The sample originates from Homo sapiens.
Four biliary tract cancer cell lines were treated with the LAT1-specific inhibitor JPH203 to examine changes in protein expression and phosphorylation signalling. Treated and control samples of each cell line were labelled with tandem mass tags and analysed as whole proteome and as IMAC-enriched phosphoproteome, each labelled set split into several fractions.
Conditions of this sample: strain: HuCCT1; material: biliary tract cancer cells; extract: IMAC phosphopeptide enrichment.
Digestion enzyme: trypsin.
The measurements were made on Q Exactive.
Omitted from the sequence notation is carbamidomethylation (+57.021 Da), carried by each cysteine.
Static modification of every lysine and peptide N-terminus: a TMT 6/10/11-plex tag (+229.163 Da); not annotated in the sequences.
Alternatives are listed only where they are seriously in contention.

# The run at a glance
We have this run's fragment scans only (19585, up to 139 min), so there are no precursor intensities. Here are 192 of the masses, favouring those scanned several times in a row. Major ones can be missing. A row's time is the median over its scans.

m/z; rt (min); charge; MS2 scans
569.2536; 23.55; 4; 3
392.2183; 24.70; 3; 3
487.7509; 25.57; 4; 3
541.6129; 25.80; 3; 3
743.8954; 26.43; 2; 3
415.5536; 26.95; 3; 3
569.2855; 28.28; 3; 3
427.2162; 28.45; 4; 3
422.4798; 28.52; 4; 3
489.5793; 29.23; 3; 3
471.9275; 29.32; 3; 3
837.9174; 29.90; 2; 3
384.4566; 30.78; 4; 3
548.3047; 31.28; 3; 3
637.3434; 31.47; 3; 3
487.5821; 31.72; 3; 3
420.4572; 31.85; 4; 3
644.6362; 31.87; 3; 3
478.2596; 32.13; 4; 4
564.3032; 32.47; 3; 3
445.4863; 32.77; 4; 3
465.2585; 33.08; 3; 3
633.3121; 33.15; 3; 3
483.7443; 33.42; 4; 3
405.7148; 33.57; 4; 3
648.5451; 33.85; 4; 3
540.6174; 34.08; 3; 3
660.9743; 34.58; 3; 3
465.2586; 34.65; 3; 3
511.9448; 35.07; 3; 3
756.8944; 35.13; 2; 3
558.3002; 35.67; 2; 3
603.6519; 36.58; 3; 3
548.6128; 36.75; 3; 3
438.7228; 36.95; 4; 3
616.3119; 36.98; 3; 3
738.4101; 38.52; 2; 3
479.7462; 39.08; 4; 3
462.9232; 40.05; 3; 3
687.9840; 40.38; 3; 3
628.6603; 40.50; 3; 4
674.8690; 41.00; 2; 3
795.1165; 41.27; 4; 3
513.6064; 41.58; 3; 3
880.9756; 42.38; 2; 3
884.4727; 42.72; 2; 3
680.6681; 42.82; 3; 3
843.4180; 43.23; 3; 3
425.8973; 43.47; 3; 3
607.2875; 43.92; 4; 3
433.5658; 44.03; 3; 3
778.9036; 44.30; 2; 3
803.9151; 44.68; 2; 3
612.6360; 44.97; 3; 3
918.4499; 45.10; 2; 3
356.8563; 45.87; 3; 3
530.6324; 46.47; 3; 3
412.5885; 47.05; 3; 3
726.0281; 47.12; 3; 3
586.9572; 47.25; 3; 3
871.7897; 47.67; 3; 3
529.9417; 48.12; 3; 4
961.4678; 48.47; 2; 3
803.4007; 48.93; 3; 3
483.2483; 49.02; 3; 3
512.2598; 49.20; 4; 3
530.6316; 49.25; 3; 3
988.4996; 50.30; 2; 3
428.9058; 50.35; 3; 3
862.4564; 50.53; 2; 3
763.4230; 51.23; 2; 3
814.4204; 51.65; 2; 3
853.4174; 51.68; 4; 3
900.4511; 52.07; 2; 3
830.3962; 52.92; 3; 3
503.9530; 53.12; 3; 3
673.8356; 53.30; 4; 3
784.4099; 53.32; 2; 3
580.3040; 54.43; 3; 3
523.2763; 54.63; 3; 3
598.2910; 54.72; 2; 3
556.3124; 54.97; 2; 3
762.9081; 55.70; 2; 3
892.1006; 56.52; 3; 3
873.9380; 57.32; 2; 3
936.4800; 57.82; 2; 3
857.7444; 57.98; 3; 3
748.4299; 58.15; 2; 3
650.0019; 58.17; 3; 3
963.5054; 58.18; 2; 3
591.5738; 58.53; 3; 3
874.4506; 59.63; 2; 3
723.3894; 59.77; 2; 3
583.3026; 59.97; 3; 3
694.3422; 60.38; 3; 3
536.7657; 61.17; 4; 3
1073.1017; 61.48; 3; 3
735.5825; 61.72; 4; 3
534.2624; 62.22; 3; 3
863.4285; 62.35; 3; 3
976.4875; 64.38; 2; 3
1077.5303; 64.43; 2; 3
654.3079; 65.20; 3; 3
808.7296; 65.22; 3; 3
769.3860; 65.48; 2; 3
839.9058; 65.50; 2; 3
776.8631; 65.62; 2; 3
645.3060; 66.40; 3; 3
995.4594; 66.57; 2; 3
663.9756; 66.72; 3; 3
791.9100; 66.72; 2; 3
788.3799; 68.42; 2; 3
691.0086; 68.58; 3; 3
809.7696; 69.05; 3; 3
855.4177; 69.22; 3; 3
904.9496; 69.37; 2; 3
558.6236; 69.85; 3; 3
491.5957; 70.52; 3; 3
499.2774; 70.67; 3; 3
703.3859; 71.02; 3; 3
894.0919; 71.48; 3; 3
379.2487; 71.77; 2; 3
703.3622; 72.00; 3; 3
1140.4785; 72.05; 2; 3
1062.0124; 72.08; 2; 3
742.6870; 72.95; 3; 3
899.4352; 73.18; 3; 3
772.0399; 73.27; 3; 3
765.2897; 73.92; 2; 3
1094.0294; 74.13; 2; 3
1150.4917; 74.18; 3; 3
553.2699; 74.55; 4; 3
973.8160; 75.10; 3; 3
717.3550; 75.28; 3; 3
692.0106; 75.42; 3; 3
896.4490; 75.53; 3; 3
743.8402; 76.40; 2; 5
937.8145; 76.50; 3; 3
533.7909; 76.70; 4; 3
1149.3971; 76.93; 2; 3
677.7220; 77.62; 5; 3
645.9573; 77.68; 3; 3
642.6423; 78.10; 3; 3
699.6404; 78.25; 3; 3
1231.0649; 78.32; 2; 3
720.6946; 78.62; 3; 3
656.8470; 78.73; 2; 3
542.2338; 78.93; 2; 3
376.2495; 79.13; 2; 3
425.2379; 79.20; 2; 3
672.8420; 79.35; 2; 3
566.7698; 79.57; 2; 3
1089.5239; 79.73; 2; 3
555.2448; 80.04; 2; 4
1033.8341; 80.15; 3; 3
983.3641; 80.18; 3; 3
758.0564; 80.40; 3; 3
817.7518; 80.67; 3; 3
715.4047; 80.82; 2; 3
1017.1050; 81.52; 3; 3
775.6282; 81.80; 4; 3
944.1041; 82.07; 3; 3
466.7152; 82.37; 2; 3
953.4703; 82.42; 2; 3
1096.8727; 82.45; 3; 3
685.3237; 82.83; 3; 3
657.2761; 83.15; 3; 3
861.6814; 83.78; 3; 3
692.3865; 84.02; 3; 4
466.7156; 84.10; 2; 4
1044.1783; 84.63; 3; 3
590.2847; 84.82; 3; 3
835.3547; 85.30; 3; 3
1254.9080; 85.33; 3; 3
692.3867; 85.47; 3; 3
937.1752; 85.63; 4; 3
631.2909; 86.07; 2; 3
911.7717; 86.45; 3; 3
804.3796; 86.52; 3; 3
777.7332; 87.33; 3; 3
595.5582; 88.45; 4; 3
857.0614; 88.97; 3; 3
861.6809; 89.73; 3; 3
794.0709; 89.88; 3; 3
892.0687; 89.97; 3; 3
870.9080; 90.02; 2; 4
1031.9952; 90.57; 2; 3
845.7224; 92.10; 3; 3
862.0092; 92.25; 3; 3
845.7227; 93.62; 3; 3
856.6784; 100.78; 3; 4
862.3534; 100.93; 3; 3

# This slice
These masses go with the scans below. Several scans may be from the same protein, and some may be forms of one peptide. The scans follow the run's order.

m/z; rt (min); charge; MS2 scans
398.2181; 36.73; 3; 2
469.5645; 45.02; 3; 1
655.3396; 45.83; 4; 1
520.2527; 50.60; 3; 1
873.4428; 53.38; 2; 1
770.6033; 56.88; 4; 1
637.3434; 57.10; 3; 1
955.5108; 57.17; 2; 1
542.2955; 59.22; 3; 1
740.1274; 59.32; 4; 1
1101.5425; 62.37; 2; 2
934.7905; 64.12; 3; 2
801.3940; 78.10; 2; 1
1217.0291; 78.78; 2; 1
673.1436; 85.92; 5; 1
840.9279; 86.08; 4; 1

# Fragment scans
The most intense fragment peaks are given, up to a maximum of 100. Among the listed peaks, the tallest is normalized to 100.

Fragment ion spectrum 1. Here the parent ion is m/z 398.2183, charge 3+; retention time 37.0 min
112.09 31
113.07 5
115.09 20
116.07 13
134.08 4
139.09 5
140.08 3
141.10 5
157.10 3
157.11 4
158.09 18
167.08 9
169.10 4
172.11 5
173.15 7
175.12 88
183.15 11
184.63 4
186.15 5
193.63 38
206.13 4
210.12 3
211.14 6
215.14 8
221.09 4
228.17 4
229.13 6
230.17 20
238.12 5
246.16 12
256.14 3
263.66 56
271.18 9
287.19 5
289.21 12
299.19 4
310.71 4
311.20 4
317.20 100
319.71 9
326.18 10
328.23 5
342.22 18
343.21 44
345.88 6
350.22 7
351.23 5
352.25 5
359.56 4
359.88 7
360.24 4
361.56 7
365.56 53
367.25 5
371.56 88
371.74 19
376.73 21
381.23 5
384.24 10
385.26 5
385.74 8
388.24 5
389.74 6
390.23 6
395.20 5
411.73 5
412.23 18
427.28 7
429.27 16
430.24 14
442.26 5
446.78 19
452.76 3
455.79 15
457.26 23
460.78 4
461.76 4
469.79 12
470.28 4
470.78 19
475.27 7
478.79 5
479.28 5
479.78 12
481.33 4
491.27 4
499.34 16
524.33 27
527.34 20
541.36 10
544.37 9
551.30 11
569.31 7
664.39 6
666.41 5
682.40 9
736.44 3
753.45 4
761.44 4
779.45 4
Explained peaks: 175.12 y1; 246.16 y2; 343.21 y3; 172.11 y3++; 317.20 b1; 527.34 b3; 342.22 b4++; 157.11 y1-H2O; 158.09 y1-NH3; 229.13 y2-NH3; 326.18 y3-NH3; 412.23 y4-H3PO4; 389.74 y7-H3PO4++; 666.41 b4-NH3; 376.73 b5-H3PO4++; 460.78 b7-H3PO4++; 289.21 a1; 499.34 a3; 365.56 precursor-H3PO4+++; 367.25 internal-PLR; 112.09 imm(R-NH3); 230.17 cleaved tag
Peptide candidates:
1. SPLRS(+79.97)PAR (highly likely, 95%)
Protein: Uncharacterized protein KIAA1671 (KIAA1671, Q9BY89)

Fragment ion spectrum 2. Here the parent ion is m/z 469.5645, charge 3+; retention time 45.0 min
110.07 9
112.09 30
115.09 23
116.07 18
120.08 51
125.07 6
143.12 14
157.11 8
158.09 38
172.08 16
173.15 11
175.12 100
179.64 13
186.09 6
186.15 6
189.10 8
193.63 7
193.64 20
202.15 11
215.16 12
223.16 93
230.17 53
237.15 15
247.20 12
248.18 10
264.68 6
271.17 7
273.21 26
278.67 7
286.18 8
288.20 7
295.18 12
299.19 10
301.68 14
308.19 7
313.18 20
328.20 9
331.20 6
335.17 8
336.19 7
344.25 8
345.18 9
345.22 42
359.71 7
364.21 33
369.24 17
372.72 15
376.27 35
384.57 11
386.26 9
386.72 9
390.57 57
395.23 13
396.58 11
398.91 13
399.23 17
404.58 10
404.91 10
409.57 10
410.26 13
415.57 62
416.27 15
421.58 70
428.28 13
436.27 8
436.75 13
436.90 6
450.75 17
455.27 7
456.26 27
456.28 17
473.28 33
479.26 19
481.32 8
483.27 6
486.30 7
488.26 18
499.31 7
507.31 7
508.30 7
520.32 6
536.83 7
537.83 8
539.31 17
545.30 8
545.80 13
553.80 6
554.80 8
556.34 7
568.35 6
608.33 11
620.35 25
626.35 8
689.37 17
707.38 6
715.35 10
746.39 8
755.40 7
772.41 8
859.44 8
Explained peaks: 175.12 y1; 288.20 y2; 345.22 y3; 473.28 y4; 193.64 b1++; 237.15 b2++; 157.11 y1-H2O; 158.09 y1-NH3; 271.17 y2-NH3; 328.20 y3-NH3; 455.27 y4-H2O; 456.26 y4-NH3; 456.28 b2-NH3; 556.34 b3-CH4SO; 345.18 b4-H3PO4++; 436.90 precursor-H3PO4+++; 112.09 imm(R-NH3); 120.08 imm(F); 230.17 cleaved tag
Peptide candidates:
1. RSM(+15.99)S(+79.97)FQGIR (more likely than not, 70%)
2. RS(+79.97)M(+15.99)SFQGIR (less likely, 30%)
Protein: Desmoplakin (DSP, P15924)

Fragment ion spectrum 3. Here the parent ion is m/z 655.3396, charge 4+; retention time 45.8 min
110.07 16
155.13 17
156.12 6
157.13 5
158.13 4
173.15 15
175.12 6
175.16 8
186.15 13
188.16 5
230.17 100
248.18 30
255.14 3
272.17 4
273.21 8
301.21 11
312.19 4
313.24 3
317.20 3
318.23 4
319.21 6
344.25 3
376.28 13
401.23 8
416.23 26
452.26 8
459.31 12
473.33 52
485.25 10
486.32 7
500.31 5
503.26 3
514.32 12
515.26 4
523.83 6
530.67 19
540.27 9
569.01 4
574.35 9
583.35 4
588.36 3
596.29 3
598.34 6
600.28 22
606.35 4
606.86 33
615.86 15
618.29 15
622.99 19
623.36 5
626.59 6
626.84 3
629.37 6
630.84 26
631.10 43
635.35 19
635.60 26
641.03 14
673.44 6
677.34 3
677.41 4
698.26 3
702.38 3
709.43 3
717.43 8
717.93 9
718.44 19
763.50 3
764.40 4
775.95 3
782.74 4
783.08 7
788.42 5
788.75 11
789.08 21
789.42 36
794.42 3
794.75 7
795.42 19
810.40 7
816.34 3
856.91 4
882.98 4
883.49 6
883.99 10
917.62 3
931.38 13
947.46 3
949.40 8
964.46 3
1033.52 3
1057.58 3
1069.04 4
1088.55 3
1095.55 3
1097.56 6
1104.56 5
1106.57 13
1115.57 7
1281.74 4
Explained peaks: 376.28 y1; 473.33 y2; 917.62 y4; 459.31 y4++; 523.83 y5++; 588.36 y6++; 530.67 y8+++; 569.01 y9+++; 301.21 b1; 416.23 b2; 503.26 b3; 618.29 b4; 485.25 b3-H2O; 600.28 b4-H2O; 931.38 b7-H3PO4; 273.21 a1; 630.84 precursor-H3PO4++++; 230.17 cleaved tag; 631.10 precursor-H3PO4++++ isotope
Peptide candidates:
1. ADSDS(+79.97)EDKGEESKPK (highly likely, 85%)
2. ADS(+79.97)DSEDKGEESKPK (less likely, 10%)
Protein: Chromobox protein homolog 1 (CBX1, P83916)

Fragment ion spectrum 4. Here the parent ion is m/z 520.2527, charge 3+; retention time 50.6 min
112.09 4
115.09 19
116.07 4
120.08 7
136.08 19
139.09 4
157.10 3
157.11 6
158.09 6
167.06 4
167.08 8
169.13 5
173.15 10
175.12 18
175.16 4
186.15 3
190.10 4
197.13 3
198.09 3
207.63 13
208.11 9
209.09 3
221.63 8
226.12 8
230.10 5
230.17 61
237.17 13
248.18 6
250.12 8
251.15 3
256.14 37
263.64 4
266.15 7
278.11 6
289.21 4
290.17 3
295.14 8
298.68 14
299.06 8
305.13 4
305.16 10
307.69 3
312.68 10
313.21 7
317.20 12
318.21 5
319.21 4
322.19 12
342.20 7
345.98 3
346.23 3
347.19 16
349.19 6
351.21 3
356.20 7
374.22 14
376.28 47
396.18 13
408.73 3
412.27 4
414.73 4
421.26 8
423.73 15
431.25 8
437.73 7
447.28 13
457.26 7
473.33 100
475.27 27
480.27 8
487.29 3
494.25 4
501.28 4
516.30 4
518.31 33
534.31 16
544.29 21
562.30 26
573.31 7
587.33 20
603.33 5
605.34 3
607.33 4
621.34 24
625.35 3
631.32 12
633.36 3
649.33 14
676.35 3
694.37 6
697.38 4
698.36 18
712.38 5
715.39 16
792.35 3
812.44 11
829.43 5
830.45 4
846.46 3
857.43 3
Explained peaks: 175.12 y1; 322.19 y2; 421.26 y3; 518.31 y4; 317.20 b1; 374.22 b2; 475.27 b3; 562.30 b4; 649.33 b5; 157.11 y1-H2O; 158.09 y1-NH3; 305.16 y2-NH3; 501.28 y4-NH3; 251.15 y4-NH3++; 587.33 y5-H3PO4; 715.39 y6-H3PO4; 812.44 y7-H3PO4; 457.26 b3-H2O; 544.29 b4-H2O; 631.32 b5-H2O; 857.43 b7-NH3; 289.21 a1; 346.23 a2; 447.28 a3; 534.31 a4; 621.34 a5; 112.09 imm(R-NH3); 120.08 imm(F); 230.17 cleaved tag
Peptide candidates:
1. SGTSSPQS(+79.97)PVFR (almost certain, 99%)
Protein: Actin filament-associated protein 1 (AFAP1, Q8N556)

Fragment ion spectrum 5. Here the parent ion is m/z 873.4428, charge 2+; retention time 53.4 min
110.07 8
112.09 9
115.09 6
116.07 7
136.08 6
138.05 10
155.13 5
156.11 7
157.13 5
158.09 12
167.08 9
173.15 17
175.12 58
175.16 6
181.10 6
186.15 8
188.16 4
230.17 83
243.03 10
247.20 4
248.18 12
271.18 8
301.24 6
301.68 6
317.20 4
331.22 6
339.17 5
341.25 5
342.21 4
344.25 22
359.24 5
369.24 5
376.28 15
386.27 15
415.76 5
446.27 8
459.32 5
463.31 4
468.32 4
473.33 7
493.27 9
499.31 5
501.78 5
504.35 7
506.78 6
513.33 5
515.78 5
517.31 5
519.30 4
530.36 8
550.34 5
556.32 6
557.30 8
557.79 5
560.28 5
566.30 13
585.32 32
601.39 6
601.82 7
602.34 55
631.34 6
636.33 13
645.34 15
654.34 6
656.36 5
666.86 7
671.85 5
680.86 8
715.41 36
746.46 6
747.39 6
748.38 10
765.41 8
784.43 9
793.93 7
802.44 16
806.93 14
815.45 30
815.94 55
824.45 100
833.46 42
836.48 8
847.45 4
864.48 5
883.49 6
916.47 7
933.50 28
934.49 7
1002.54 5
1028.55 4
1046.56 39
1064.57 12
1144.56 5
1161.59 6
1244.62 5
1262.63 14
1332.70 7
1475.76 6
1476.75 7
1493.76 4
Explained peaks: 175.12 y1; 359.24 y3; 446.27 y4; 517.31 y5; 715.41 y7; 386.27 b1; 602.34 b3; 765.41 b4; 864.48 b5; 158.09 y1-NH3; 271.18 y2-NH3; 342.21 y3-NH3; 784.43 y8-H3PO4; 883.49 y9-H3PO4; 1046.56 y10-H3PO4; 1161.59 y11-H3PO4; 1262.63 y12-H3PO4; 585.32 b3-NH3; 747.39 b4-H2O; 748.38 b4-NH3; 847.45 b5-NH3; 933.50 b6-H3PO4; 515.78 b7-H3PO4++; 566.30 b8-H3PO4++; 601.82 b9-H3PO4++; 645.34 b10-H3PO4++; 680.86 b11-H3PO4++; 459.32 a2; 836.48 a5; 824.45 precursor-H3PO4++; 112.09 imm(R-NH3); 136.08 imm(Y); 230.17 cleaved tag
Peptide candidates:
1. RTDYVS(+79.97)PTASALR (almost certain, 98%)
Protein: Uncharacterized protein KIAA1671 (KIAA1671, Q9BY89)

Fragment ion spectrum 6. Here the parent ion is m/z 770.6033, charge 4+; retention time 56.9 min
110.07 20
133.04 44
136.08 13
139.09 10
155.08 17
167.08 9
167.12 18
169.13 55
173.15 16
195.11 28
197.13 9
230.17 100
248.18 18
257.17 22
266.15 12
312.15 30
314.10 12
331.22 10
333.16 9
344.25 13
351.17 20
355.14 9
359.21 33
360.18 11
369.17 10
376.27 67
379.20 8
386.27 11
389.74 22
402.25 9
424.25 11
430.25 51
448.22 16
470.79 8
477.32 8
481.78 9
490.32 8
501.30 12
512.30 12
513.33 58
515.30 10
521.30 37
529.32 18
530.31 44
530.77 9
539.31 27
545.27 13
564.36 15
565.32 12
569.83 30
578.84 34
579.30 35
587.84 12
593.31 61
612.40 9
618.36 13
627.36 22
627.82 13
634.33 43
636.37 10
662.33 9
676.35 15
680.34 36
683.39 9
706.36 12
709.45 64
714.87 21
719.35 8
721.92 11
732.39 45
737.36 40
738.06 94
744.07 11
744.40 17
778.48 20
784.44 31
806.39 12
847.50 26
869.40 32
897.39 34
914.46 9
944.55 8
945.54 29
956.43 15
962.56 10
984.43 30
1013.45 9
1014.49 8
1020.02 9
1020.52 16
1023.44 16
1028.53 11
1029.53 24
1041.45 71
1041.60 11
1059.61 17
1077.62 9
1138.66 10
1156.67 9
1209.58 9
Explained peaks: 376.27 y1; 513.33 y2; 257.17 y2++; 612.40 y3; 709.45 y4; 530.77 y7++; 579.30 y8++; 627.82 y9++; 676.35 y10++; 359.21 b1; 430.25 b2; 593.31 b3; 680.34 b4; 737.36 b5; 897.39 b6; 984.43 b7; 1041.45 b8; 778.48 y5-H3PO4; 389.74 y5-H3PO4++; 962.56 y7-H3PO4; 481.78 y7-H3PO4++; 1059.61 y8-H3PO4; 530.31 y8-H3PO4++; 1156.67 y9-H3PO4; 578.84 y9-H3PO4++; 627.36 y10-H3PO4++; 662.33 b4-H2O; 719.35 b5-H2O; 1023.44 b8-H2O; 331.22 a1; 402.25 a2; 565.32 a3; 869.40 a6; 956.43 a7; 1013.45 a8; 155.08 internal-GP; 167.12 internal-PP-CO; 169.13 internal-PV-CO; 195.11 internal-PP; 197.13 internal-PV; 312.15 internal-PVD; 355.14 internal-CPP; 369.17 internal-GPVD; 379.20 internal-PPPS; 110.07 imm(H); 133.04 imm(C(cam)); 136.08 imm(Y); 230.17 cleaved tag
Peptide candidates:
1. EAYSGCSGPVDSECPPPPSS(+79.97)PVHK (almost certain, 99%)
Protein: Actin filament-associated protein 1 (AFAP1, Q8N556)

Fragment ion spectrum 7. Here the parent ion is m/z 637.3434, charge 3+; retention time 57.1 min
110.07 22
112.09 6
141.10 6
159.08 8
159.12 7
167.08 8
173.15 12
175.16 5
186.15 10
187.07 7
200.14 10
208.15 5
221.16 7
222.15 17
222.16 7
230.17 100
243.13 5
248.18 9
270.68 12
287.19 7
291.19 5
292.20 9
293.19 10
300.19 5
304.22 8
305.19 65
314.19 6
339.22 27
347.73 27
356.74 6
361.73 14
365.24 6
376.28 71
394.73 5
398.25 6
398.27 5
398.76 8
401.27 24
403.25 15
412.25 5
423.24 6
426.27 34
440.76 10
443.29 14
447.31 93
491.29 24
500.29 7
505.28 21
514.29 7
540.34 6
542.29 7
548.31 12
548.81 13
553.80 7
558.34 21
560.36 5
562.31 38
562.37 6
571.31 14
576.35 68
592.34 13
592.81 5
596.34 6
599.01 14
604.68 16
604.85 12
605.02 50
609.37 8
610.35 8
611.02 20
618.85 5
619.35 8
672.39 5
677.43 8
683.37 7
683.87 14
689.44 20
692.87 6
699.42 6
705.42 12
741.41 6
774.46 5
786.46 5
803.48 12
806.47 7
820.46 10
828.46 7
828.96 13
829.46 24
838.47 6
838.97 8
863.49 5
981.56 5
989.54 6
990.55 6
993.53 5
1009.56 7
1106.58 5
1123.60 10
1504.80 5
Explained peaks: 376.28 y1; 447.31 y2; 576.35 y3; 689.44 y4; 803.48 y5; 989.54 y7; 287.19 b1; 443.29 b2; 222.15 b2++; 540.34 b3; 270.68 b3++; 558.34 y3-H2O; 786.46 y5-NH3; 426.27 b2-NH3; 609.37 b4-H3PO4; 305.19 b4-H3PO4++; 361.73 b5-H3PO4++; 412.25 b6-H3PO4++; 440.76 b7-H3PO4++; 1009.56 b8-H3PO4; 505.28 b8-H3PO4++; 1123.60 b9-H3PO4; 562.31 b9-H3PO4++; 618.85 b10-H3PO4++; 683.37 b11-H3PO4++; 604.68 precursor-H3PO4+++; 159.08 internal-TG; 187.07 internal-GE; 243.13 internal-LE; 112.09 imm(R-NH3); 230.17 cleaved tag; 990.55 y7 isotope
Peptide candidates:
1. GRPS(+79.97)LTGENLEAK (highly likely, 95%)
Protein: Uncharacterized protein KIAA1671 (KIAA1671, Q9BY89)

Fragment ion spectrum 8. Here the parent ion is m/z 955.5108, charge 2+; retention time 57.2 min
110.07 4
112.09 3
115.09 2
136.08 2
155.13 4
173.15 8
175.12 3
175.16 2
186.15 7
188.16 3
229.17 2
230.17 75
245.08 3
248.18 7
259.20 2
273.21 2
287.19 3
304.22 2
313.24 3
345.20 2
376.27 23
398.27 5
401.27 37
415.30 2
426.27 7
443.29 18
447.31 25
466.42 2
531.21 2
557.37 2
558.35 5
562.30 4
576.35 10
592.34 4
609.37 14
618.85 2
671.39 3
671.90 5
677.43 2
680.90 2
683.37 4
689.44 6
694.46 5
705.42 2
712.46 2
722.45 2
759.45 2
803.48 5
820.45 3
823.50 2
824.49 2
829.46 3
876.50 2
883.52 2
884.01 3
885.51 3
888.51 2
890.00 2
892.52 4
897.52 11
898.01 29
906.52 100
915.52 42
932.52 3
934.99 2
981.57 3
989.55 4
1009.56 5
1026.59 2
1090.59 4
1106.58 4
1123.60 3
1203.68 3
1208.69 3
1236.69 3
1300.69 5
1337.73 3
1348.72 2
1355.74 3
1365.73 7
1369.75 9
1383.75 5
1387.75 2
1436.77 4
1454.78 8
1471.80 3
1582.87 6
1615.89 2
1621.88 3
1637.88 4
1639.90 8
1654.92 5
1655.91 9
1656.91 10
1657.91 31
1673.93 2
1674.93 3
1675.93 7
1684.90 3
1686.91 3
The same neutral mass as scan 7, in a different charge state and at about the same time. The peaks in common include that scan's b1, b2, y1, y2, y3, y4, y5 and y7.
Explained peaks: 376.27 y1; 447.31 y2; 576.35 y3; 689.44 y4; 803.48 y5; 932.52 y6; 989.55 y7; 1090.59 y8; 1203.68 y9; 287.19 b1; 443.29 b2; 558.35 y3-H2O; 1369.75 y11-H3PO4; 426.27 b2-NH3; 609.37 b4-H3PO4; 722.45 b5-H3PO4; 823.50 b6-H3PO4; 1009.56 b8-H3PO4; 1123.60 b9-H3PO4; 562.30 b9-H3PO4++; 1236.69 b10-H3PO4; 618.85 b10-H3PO4++; 1365.73 b11-H3PO4; 683.37 b11-H3PO4++; 1436.77 b12-H3PO4; 259.20 a1; 415.30 a2; 906.52 precursor-H3PO4++; 112.09 imm(R-NH3); 230.17 cleaved tag
Peptide candidates:
1. GRPS(+79.97)LTGENLEAK (almost certain, 99%)
Protein: Uncharacterized protein KIAA1671 (KIAA1671, Q9BY89)

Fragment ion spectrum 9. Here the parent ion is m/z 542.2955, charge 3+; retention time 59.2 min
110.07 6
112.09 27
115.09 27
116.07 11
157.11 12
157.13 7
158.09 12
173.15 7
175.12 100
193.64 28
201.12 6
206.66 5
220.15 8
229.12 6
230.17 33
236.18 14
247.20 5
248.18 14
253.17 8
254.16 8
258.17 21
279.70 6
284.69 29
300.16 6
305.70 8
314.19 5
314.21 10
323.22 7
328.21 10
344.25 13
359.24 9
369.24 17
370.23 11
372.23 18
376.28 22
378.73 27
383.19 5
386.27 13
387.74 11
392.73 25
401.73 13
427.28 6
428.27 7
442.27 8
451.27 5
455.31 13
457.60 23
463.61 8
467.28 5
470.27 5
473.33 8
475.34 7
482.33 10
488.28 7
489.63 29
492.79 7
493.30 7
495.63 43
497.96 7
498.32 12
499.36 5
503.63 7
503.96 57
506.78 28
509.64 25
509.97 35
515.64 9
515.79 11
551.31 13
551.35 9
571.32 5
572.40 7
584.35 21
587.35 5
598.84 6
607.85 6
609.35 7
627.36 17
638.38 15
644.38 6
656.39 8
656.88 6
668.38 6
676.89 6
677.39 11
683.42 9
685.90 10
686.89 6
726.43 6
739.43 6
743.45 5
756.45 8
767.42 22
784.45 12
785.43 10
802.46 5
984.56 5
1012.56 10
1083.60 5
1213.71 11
Explained peaks: 175.12 y1; 258.17 y4++; 644.38 y5; 743.45 y6; 372.23 y6++; 386.27 b1; 193.64 b1++; 499.36 b2; 157.11 y1-H2O; 158.09 y1-NH3; 314.19 y2-NH3; 427.28 y3-NH3; 498.32 y4-NH3; 627.36 y5-NH3; 726.43 y6-NH3; 571.32 y10-H3PO4++; 482.33 b2-NH3; 284.69 b3-H3PO4++; 328.21 b4-H3PO4++; 784.45 b5-H3PO4; 392.73 b5-H3PO4++; 442.27 b6-H3PO4++; 1012.56 b7-H3PO4; 506.78 b7-H3PO4++; 1083.60 b8-H3PO4; 598.84 b9-H3PO4++; 676.89 b10-H3PO4++; 509.64 precursor-H3PO4+++; 300.16 internal-VEA; 470.27 internal-EALR; 112.09 imm(R-NH3); 230.17 cleaved tag; 509.97 precursor-H3PO4+++ isotope
Peptide candidates:
1. RLS(+79.97)SEVEALRR (highly likely, 90%)
2. RLSS(+79.97)EVEALRR (less likely, 10%)
Protein: Desmoplakin (DSP, P15924)

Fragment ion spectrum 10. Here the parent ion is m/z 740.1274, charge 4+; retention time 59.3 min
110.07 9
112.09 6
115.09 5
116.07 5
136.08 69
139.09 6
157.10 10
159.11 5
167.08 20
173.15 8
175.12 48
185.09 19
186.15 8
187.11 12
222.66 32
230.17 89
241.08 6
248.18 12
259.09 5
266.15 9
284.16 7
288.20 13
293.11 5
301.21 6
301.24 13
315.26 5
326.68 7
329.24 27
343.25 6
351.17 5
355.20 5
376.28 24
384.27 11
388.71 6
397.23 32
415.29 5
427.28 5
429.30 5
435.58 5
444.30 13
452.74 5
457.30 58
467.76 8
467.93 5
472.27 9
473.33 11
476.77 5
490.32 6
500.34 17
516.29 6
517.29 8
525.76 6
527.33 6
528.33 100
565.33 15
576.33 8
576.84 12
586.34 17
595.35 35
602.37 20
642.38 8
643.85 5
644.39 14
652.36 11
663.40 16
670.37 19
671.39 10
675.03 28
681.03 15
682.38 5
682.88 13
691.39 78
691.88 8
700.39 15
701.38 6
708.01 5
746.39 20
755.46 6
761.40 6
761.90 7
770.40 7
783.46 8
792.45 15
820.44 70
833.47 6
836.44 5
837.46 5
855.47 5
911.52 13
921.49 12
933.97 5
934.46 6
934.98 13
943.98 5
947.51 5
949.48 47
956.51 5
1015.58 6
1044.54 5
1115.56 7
Explained peaks: 175.12 y1; 444.30 y3; 222.66 y3++; 595.35 y8++; 397.23 y8+++; 652.36 y9++; 329.24 b1; 457.30 b2; 528.33 b3; 691.39 b4; 820.44 b5; 949.48 b6; 427.28 y3-NH3; 586.34 y8-H2O++; 643.85 y9-NH3++; 1115.56 b8-H2O; 301.24 a1; 429.30 a2; 500.34 a3; 663.40 a4; 792.45 a5; 921.49 a6; 157.10 internal-PS-CO; 159.11 internal-SV-CO; 167.08 internal-PS-H2O; 185.09 internal-PS; 187.11 internal-SV; 241.08 internal-EE-H2O; 259.09 internal-EE; 266.15 internal-PSV-H2O; 284.16 internal-PSV; 293.11 internal-YE; 355.20 internal-PSVA; 415.29 internal-GK; 112.09 imm(R-NH3); 136.08 imm(Y); 230.17 cleaved tag
Peptide candidates:
1. VQAYEEPSVASS(+79.97)PNGKESDLRR (about even, 40%)
2. VQAYEEPSVASSPNGKES(+79.97)DLRR (less likely, 20%)
3. VQAYEEPS(+79.97)VASSPNGKESDLRR (less likely, 15%)
4. VQAYEEPSVAS(+79.97)SPNGKESDLRR (less likely, 15%)
Protein: Ribonucleases P/MRP protein subunit POP1 (POP1, Q99575)

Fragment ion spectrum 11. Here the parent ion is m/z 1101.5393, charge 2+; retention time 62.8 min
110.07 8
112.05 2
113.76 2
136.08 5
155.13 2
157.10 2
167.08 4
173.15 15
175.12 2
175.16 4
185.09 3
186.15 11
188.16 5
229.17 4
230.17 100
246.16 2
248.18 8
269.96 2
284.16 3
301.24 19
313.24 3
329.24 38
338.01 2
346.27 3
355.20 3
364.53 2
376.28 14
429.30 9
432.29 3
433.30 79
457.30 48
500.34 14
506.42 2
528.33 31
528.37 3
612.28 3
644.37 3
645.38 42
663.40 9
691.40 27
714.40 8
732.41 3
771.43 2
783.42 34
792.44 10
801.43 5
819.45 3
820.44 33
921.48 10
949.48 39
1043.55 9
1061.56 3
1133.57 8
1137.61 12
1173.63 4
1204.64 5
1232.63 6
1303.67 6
Explained peaks: 376.28 y1; 433.30 y2; 645.38 y4; 732.41 y5; 329.24 b1; 457.30 b2; 528.33 b3; 691.40 b4; 820.44 b5; 949.48 b6; 1133.57 b8; 1232.63 b9; 1303.67 b10; 714.40 y5-H2O; 801.43 y6-H3PO4; 301.24 a1; 429.30 a2; 500.34 a3; 663.40 a4; 792.44 a5; 921.48 a6; 1204.64 a9; 157.10 internal-PS-CO; 167.08 internal-PS-H2O; 185.09 internal-PS; 284.16 internal-PSV; 355.20 internal-PSVA; 136.08 imm(Y); 230.17 cleaved tag
Peptide candidates:
1. VQAYEEPSVAS(+79.97)SPN(+0.98)GK (highly likely, 90%)
Protein: Ribonucleases P/MRP protein subunit POP1 (POP1, Q99575)

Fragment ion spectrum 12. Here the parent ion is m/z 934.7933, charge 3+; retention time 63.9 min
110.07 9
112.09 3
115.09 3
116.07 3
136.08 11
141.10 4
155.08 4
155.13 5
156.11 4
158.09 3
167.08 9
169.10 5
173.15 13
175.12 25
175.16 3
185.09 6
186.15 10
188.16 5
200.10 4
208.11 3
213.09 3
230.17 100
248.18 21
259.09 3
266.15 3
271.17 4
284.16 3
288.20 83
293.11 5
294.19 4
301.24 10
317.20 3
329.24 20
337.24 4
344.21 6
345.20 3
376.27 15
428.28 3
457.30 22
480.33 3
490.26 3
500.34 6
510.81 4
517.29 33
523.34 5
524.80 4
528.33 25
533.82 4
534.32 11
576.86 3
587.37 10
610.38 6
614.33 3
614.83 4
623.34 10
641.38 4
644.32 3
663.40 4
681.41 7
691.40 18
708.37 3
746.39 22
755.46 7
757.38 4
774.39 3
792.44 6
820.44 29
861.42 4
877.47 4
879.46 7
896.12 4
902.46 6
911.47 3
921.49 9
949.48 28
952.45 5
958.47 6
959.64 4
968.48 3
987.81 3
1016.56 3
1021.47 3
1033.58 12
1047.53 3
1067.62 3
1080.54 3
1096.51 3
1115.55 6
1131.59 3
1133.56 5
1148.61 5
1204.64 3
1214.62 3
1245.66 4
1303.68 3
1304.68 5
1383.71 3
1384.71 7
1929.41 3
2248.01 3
Compared with scan 11, this peptide measures about 600.29 Da heavier. Shared peaks include scan 11's b1, b2, b3, b4, b5, b6, b8 and b10. Shifted by that mass: that scan's y2 to 1033.58 (y7 here), y4 to 1245.66 (y9 here).
Explained peaks: 175.12 y1; 288.20 y2; 490.26 y4; 1033.58 y7; 517.29 y7++; 1148.61 y8; 1245.66 y9; 623.34 y9++; 329.24 b1; 457.30 b2; 528.33 b3; 691.40 b4; 820.44 b5; 949.48 b6; 1133.56 b8; 1303.68 b10; 158.09 y1-NH3; 271.17 y2-NH3; 1016.56 y7-NH3; 1131.59 y8-NH3; 614.33 y9-H2O++; 1115.55 b8-H2O; 1214.62 b9-H2O; 301.24 a1; 500.34 a3; 663.40 a4; 792.44 a5; 921.49 a6; 167.08 internal-PS-H2O; 185.09 internal-PS; 200.10 internal-QA; 213.09 internal-PN(+0.98); 259.09 internal-EE; 266.15 internal-PSV-H2O; 284.16 internal-PSV; 293.11 internal-YE; 112.09 imm(R-NH3); 136.08 imm(Y); 230.17 cleaved tag
Peptide candidates:
1. VQAYEEPSVAS(+79.97)SPN(+0.98)GKESDLR (highly likely, 90%)
Protein: Ribonucleases P/MRP protein subunit POP1 (POP1, Q99575)

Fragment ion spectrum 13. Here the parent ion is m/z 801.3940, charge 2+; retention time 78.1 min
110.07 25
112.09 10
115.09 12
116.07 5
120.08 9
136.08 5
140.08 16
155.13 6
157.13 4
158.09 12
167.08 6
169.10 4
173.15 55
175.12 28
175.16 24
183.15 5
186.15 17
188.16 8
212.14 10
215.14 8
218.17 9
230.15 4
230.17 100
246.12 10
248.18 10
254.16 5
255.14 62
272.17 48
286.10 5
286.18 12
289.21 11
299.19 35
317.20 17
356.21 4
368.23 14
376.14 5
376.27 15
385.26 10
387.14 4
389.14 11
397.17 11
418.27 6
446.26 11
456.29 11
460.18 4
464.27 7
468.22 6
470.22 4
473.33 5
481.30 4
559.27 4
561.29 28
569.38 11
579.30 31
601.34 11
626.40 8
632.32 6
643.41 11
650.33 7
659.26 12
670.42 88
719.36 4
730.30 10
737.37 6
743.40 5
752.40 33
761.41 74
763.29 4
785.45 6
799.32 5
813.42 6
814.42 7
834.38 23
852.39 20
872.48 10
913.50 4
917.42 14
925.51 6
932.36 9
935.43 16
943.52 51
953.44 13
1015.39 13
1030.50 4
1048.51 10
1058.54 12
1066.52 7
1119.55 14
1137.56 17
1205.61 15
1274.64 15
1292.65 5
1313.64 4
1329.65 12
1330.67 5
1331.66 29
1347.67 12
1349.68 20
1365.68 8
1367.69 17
Explained peaks: 175.12 y1; 272.17 y2; 385.26 y3; 456.29 y4; 569.38 y5; 670.42 y6; 785.45 y7; 872.48 y8; 943.52 y9; 1058.54 y10; 1205.61 y11; 397.17 b1; 659.26 b3; 730.30 b4; 932.36 b6; 158.09 y1-NH3; 254.16 y2-H2O; 255.14 y2-NH3; 368.23 y3-NH3; 925.51 y9-H2O; 446.26 b2-H3PO4; 561.29 b3-H3PO4; 632.32 b4-H3PO4; 719.36 b5-H3PO4; 799.32 b5-H2O; 834.38 b6-H3PO4; 935.43 b7-H3PO4; 1015.39 b7-H2O; 1048.51 b8-H3PO4; 1119.55 b9-H3PO4; 752.40 precursor-H3PO4++; 215.14 internal-TL; 286.18 internal-TLA; 112.09 imm(R-NH3); 120.08 imm(F); 230.17 cleaved tag
Peptide candidates:
1. S(+79.97)FDASDTLALPR (almost certain, 99%)
Protein: Migration and invasion-inhibitory protein (MIIP, Q5JXC2)

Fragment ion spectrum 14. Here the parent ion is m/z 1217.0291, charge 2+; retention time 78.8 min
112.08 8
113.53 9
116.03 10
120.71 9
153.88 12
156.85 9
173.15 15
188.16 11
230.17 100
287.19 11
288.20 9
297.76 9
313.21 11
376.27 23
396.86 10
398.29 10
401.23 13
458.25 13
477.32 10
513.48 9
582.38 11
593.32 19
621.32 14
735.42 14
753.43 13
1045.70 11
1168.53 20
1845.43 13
Explained peaks: 376.27 y1; 477.32 y2; 753.43 y4; 287.19 b1; 401.23 b3; 458.25 b4; 621.32 b5; 735.42 y4-H2O; 593.32 a5; 230.17 cleaved tag
Peptide candidates:
1. GGGGYT(+79.97)CQSGSGWDEFTK as its M+1 isotope (less likely, 30%)
2. GGGGYTCQSGS(+79.97)GWDEFTK as its M+1 isotope (less likely, 30%)
3. GGGGYTCQS(+79.97)GSGWDEFTK as its M+1 isotope (less likely, 25%)
Protein: Desmoplakin (DSP, P15924)

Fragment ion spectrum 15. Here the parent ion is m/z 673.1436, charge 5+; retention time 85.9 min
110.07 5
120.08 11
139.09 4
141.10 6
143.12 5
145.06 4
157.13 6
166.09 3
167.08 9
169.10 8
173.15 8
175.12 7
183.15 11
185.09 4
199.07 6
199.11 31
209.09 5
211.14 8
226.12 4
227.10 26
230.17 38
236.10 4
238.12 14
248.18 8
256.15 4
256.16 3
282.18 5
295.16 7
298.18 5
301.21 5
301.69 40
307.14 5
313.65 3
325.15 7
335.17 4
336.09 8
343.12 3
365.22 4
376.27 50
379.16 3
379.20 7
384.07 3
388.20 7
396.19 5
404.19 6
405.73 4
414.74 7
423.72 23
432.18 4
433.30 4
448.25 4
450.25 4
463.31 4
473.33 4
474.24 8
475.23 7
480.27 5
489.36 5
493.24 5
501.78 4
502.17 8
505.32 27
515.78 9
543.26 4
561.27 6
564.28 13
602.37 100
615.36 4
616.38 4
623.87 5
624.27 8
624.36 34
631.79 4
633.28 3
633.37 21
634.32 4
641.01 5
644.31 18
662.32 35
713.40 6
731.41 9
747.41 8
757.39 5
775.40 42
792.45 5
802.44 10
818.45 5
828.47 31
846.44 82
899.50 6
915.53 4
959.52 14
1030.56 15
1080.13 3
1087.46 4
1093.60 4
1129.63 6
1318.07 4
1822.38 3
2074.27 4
Explained peaks: 376.27 y1; 505.32 y2; 602.37 y3; 301.69 y3++; 731.41 y4; 828.47 y5; 414.74 y5++; 899.50 y6; 450.25 y6++; 474.24 b2; 561.27 b3; 662.32 b4; 775.40 b5; 846.44 b6; 959.52 b7; 1030.56 b8; 1129.63 b9; 713.40 y4-H2O; 405.73 y5-H2O++; 543.26 b3-H2O; 644.31 b4-H2O; 757.39 b5-H2O; 634.32 a4; 747.41 a5; 818.45 a6; 141.10 internal-PA-CO; 145.06 internal-GS; 167.08 internal-SP-H2O; 169.10 internal-PA; 183.15 internal-PL-CO; 185.09 internal-SP; 199.11 internal-TP; 209.09 internal-PE-H2O; 211.14 internal-PL; 227.10 internal-PE; 256.16 internal-ALA; 282.18 internal-PLA; 230.17 cleaved tag
Peptide candidates:
1. EDSTLALAVGSES(+79.97)PLATPASPSAAPEPEK as its M+1 isotope (about even, 45%)
2. EDSTLALAVGS(+79.97)ESPLATPASPSAAPEPEK as its M+1 isotope (less likely, 20%)
3. EDSTLALAVGSESPLAT(+79.97)PASPSAAPEPEK as its M+1 isotope (less likely, 15%)
4. EDSTLALAVGSESPLATPAS(+79.97)PSAAPEPEK as its M+1 isotope (less likely, 15%)
Protein: Uncharacterized protein KIAA1671 (KIAA1671, Q9BY89)

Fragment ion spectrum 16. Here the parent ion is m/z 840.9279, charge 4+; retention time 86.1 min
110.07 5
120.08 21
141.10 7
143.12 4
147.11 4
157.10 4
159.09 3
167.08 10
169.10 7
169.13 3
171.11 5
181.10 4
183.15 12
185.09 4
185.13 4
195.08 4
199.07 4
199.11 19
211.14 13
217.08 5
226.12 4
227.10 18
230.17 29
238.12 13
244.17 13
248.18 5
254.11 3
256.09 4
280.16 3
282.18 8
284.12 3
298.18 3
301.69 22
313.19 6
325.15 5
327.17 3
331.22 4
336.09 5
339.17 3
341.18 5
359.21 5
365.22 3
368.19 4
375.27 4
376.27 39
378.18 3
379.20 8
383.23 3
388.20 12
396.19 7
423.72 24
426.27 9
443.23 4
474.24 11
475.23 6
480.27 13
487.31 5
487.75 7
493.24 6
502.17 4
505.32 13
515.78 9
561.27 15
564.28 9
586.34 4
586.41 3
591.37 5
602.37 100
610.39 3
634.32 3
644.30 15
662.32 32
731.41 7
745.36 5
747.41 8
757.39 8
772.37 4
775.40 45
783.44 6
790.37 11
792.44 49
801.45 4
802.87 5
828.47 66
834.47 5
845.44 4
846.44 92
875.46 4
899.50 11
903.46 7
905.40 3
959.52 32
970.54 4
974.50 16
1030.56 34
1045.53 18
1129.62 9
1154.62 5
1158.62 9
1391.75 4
Explained peaks: 376.27 y1; 505.32 y2; 602.37 y3; 301.69 y3++; 731.41 y4; 828.47 y5; 899.50 y6; 970.54 y7; 1154.62 y9; 745.36 y12++; 359.21 b1; 474.24 b2; 561.27 b3; 662.32 b4; 775.40 b5; 846.44 b6; 959.52 b7; 1030.56 b8; 1129.62 b9; 487.31 y2-H2O; 644.30 b4-H2O; 757.39 b5-H2O; 331.22 a1; 634.32 a4; 747.41 a5; 141.10 internal-PA-CO; 143.12 internal-AV-CO; 157.10 internal-VG; 167.08 internal-SP-H2O; 169.10 internal-PA; 171.11 internal-AV; 181.10 internal-TP-H2O; 183.15 internal-PL-CO; 185.09 internal-SP; 185.13 internal-LA; 199.07 internal-SE-H2O; 199.11 internal-TP; 211.14 internal-PL; 217.08 internal-SE; 227.10 internal-PE; 280.16 internal-SPL-H2O; 282.18 internal-PLA; 298.18 internal-SPL; 327.17 internal-PSAA; 336.09 internal-PAS(+79.97); 341.18 internal-ATPA; 383.23 internal-PLAT; 230.17 cleaved tag
Peptide candidates:
1. EDSTLALAVGSESPLATPAS(+79.97)PSAAPEPEK (more likely than not, 70%)
2. EDSTLALAVGSES(+79.97)PLATPASPSAAPEPEK (less likely, 15%)
3. EDSTLALAVGSESPLAT(+79.97)PASPSAAPEPEK (less likely, 5%)
4. EDSTLALAVGS(+79.97)ESPLATPASPSAAPEPEK (less likely, 5%)
Protein: Uncharacterized protein KIAA1671 (KIAA1671, Q9BY89)

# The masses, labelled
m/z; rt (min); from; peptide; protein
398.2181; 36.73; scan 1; SPLRS(+79.97)PAR; KIAA1671
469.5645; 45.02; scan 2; RSM(+15.99)S(+79.97)FQGIR (site uncertain); DSP
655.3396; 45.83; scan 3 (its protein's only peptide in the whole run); ADSDS(+79.97)EDKGEESKPK (site uncertain); CBX1 (rests on one peptide)
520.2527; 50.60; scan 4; SGTSSPQS(+79.97)PVFR; AFAP1
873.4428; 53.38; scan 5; RTDYVS(+79.97)PTASALR; KIAA1671
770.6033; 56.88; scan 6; EAYSGCSGPVDSECPPPPSS(+79.97)PVHK; AFAP1
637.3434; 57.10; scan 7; GRPS(+79.97)LTGENLEAK; KIAA1671
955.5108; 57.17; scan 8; GRPS(+79.97)LTGENLEAK; KIAA1671
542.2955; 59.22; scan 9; RLS(+79.97)SEVEALRR (site uncertain); DSP
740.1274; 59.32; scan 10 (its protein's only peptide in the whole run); VQAYEEPSVASS(+79.97)PNGKESDLRR (site uncertain); POP1 (rests on one peptide)
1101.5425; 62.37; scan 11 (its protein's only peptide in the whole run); VQAYEEPSVAS(+79.97)SPN(+0.98)GK; POP1 (rests on one peptide)
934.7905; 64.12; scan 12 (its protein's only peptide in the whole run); VQAYEEPSVAS(+79.97)SPN(+0.98)GKESDLR; POP1 (rests on one peptide)
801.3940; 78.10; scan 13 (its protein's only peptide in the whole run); S(+79.97)FDASDTLALPR; MIIP (rests on one peptide)
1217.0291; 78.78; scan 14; GGGGYT(+79.97)CQSGSGWDEFTK as its M+1 isotope (site uncertain); DSP
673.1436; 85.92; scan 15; EDSTLALAVGSES(+79.97)PLATPASPSAAPEPEK as its M+1 isotope (site uncertain); KIAA1671
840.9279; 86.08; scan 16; EDSTLALAVGSESPLATPAS(+79.97)PSAAPEPEK (site uncertain); KIAA1671

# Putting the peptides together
- Scans 1, 5, 7, 8, 15 and 16: 4 peptides of Uncharacterized protein KIAA1671 (KIAA1671, Q9BY89). These scans cover residues 52-59, 446-474, 976-988 and 1438-1450 of its 1806 residues.
- Scans 2, 9 and 14: 3 peptides of Desmoplakin (DSP, P15924). These scans cover residues 168-185, 1656-1666 and 2206-2214 of its 2871 residues.
- Scans 4 and 6: 2 peptides of Actin filament-associated protein 1 (AFAP1, Q8N556). These scans cover residues 246-269 and 661-672 of its 730 residues.
- Scans 10, 11 and 12: 3 peptides of Ribonucleases P/MRP protein subunit POP1 (POP1, Q99575). These scans cover residues 719-740 of its 1024 residues.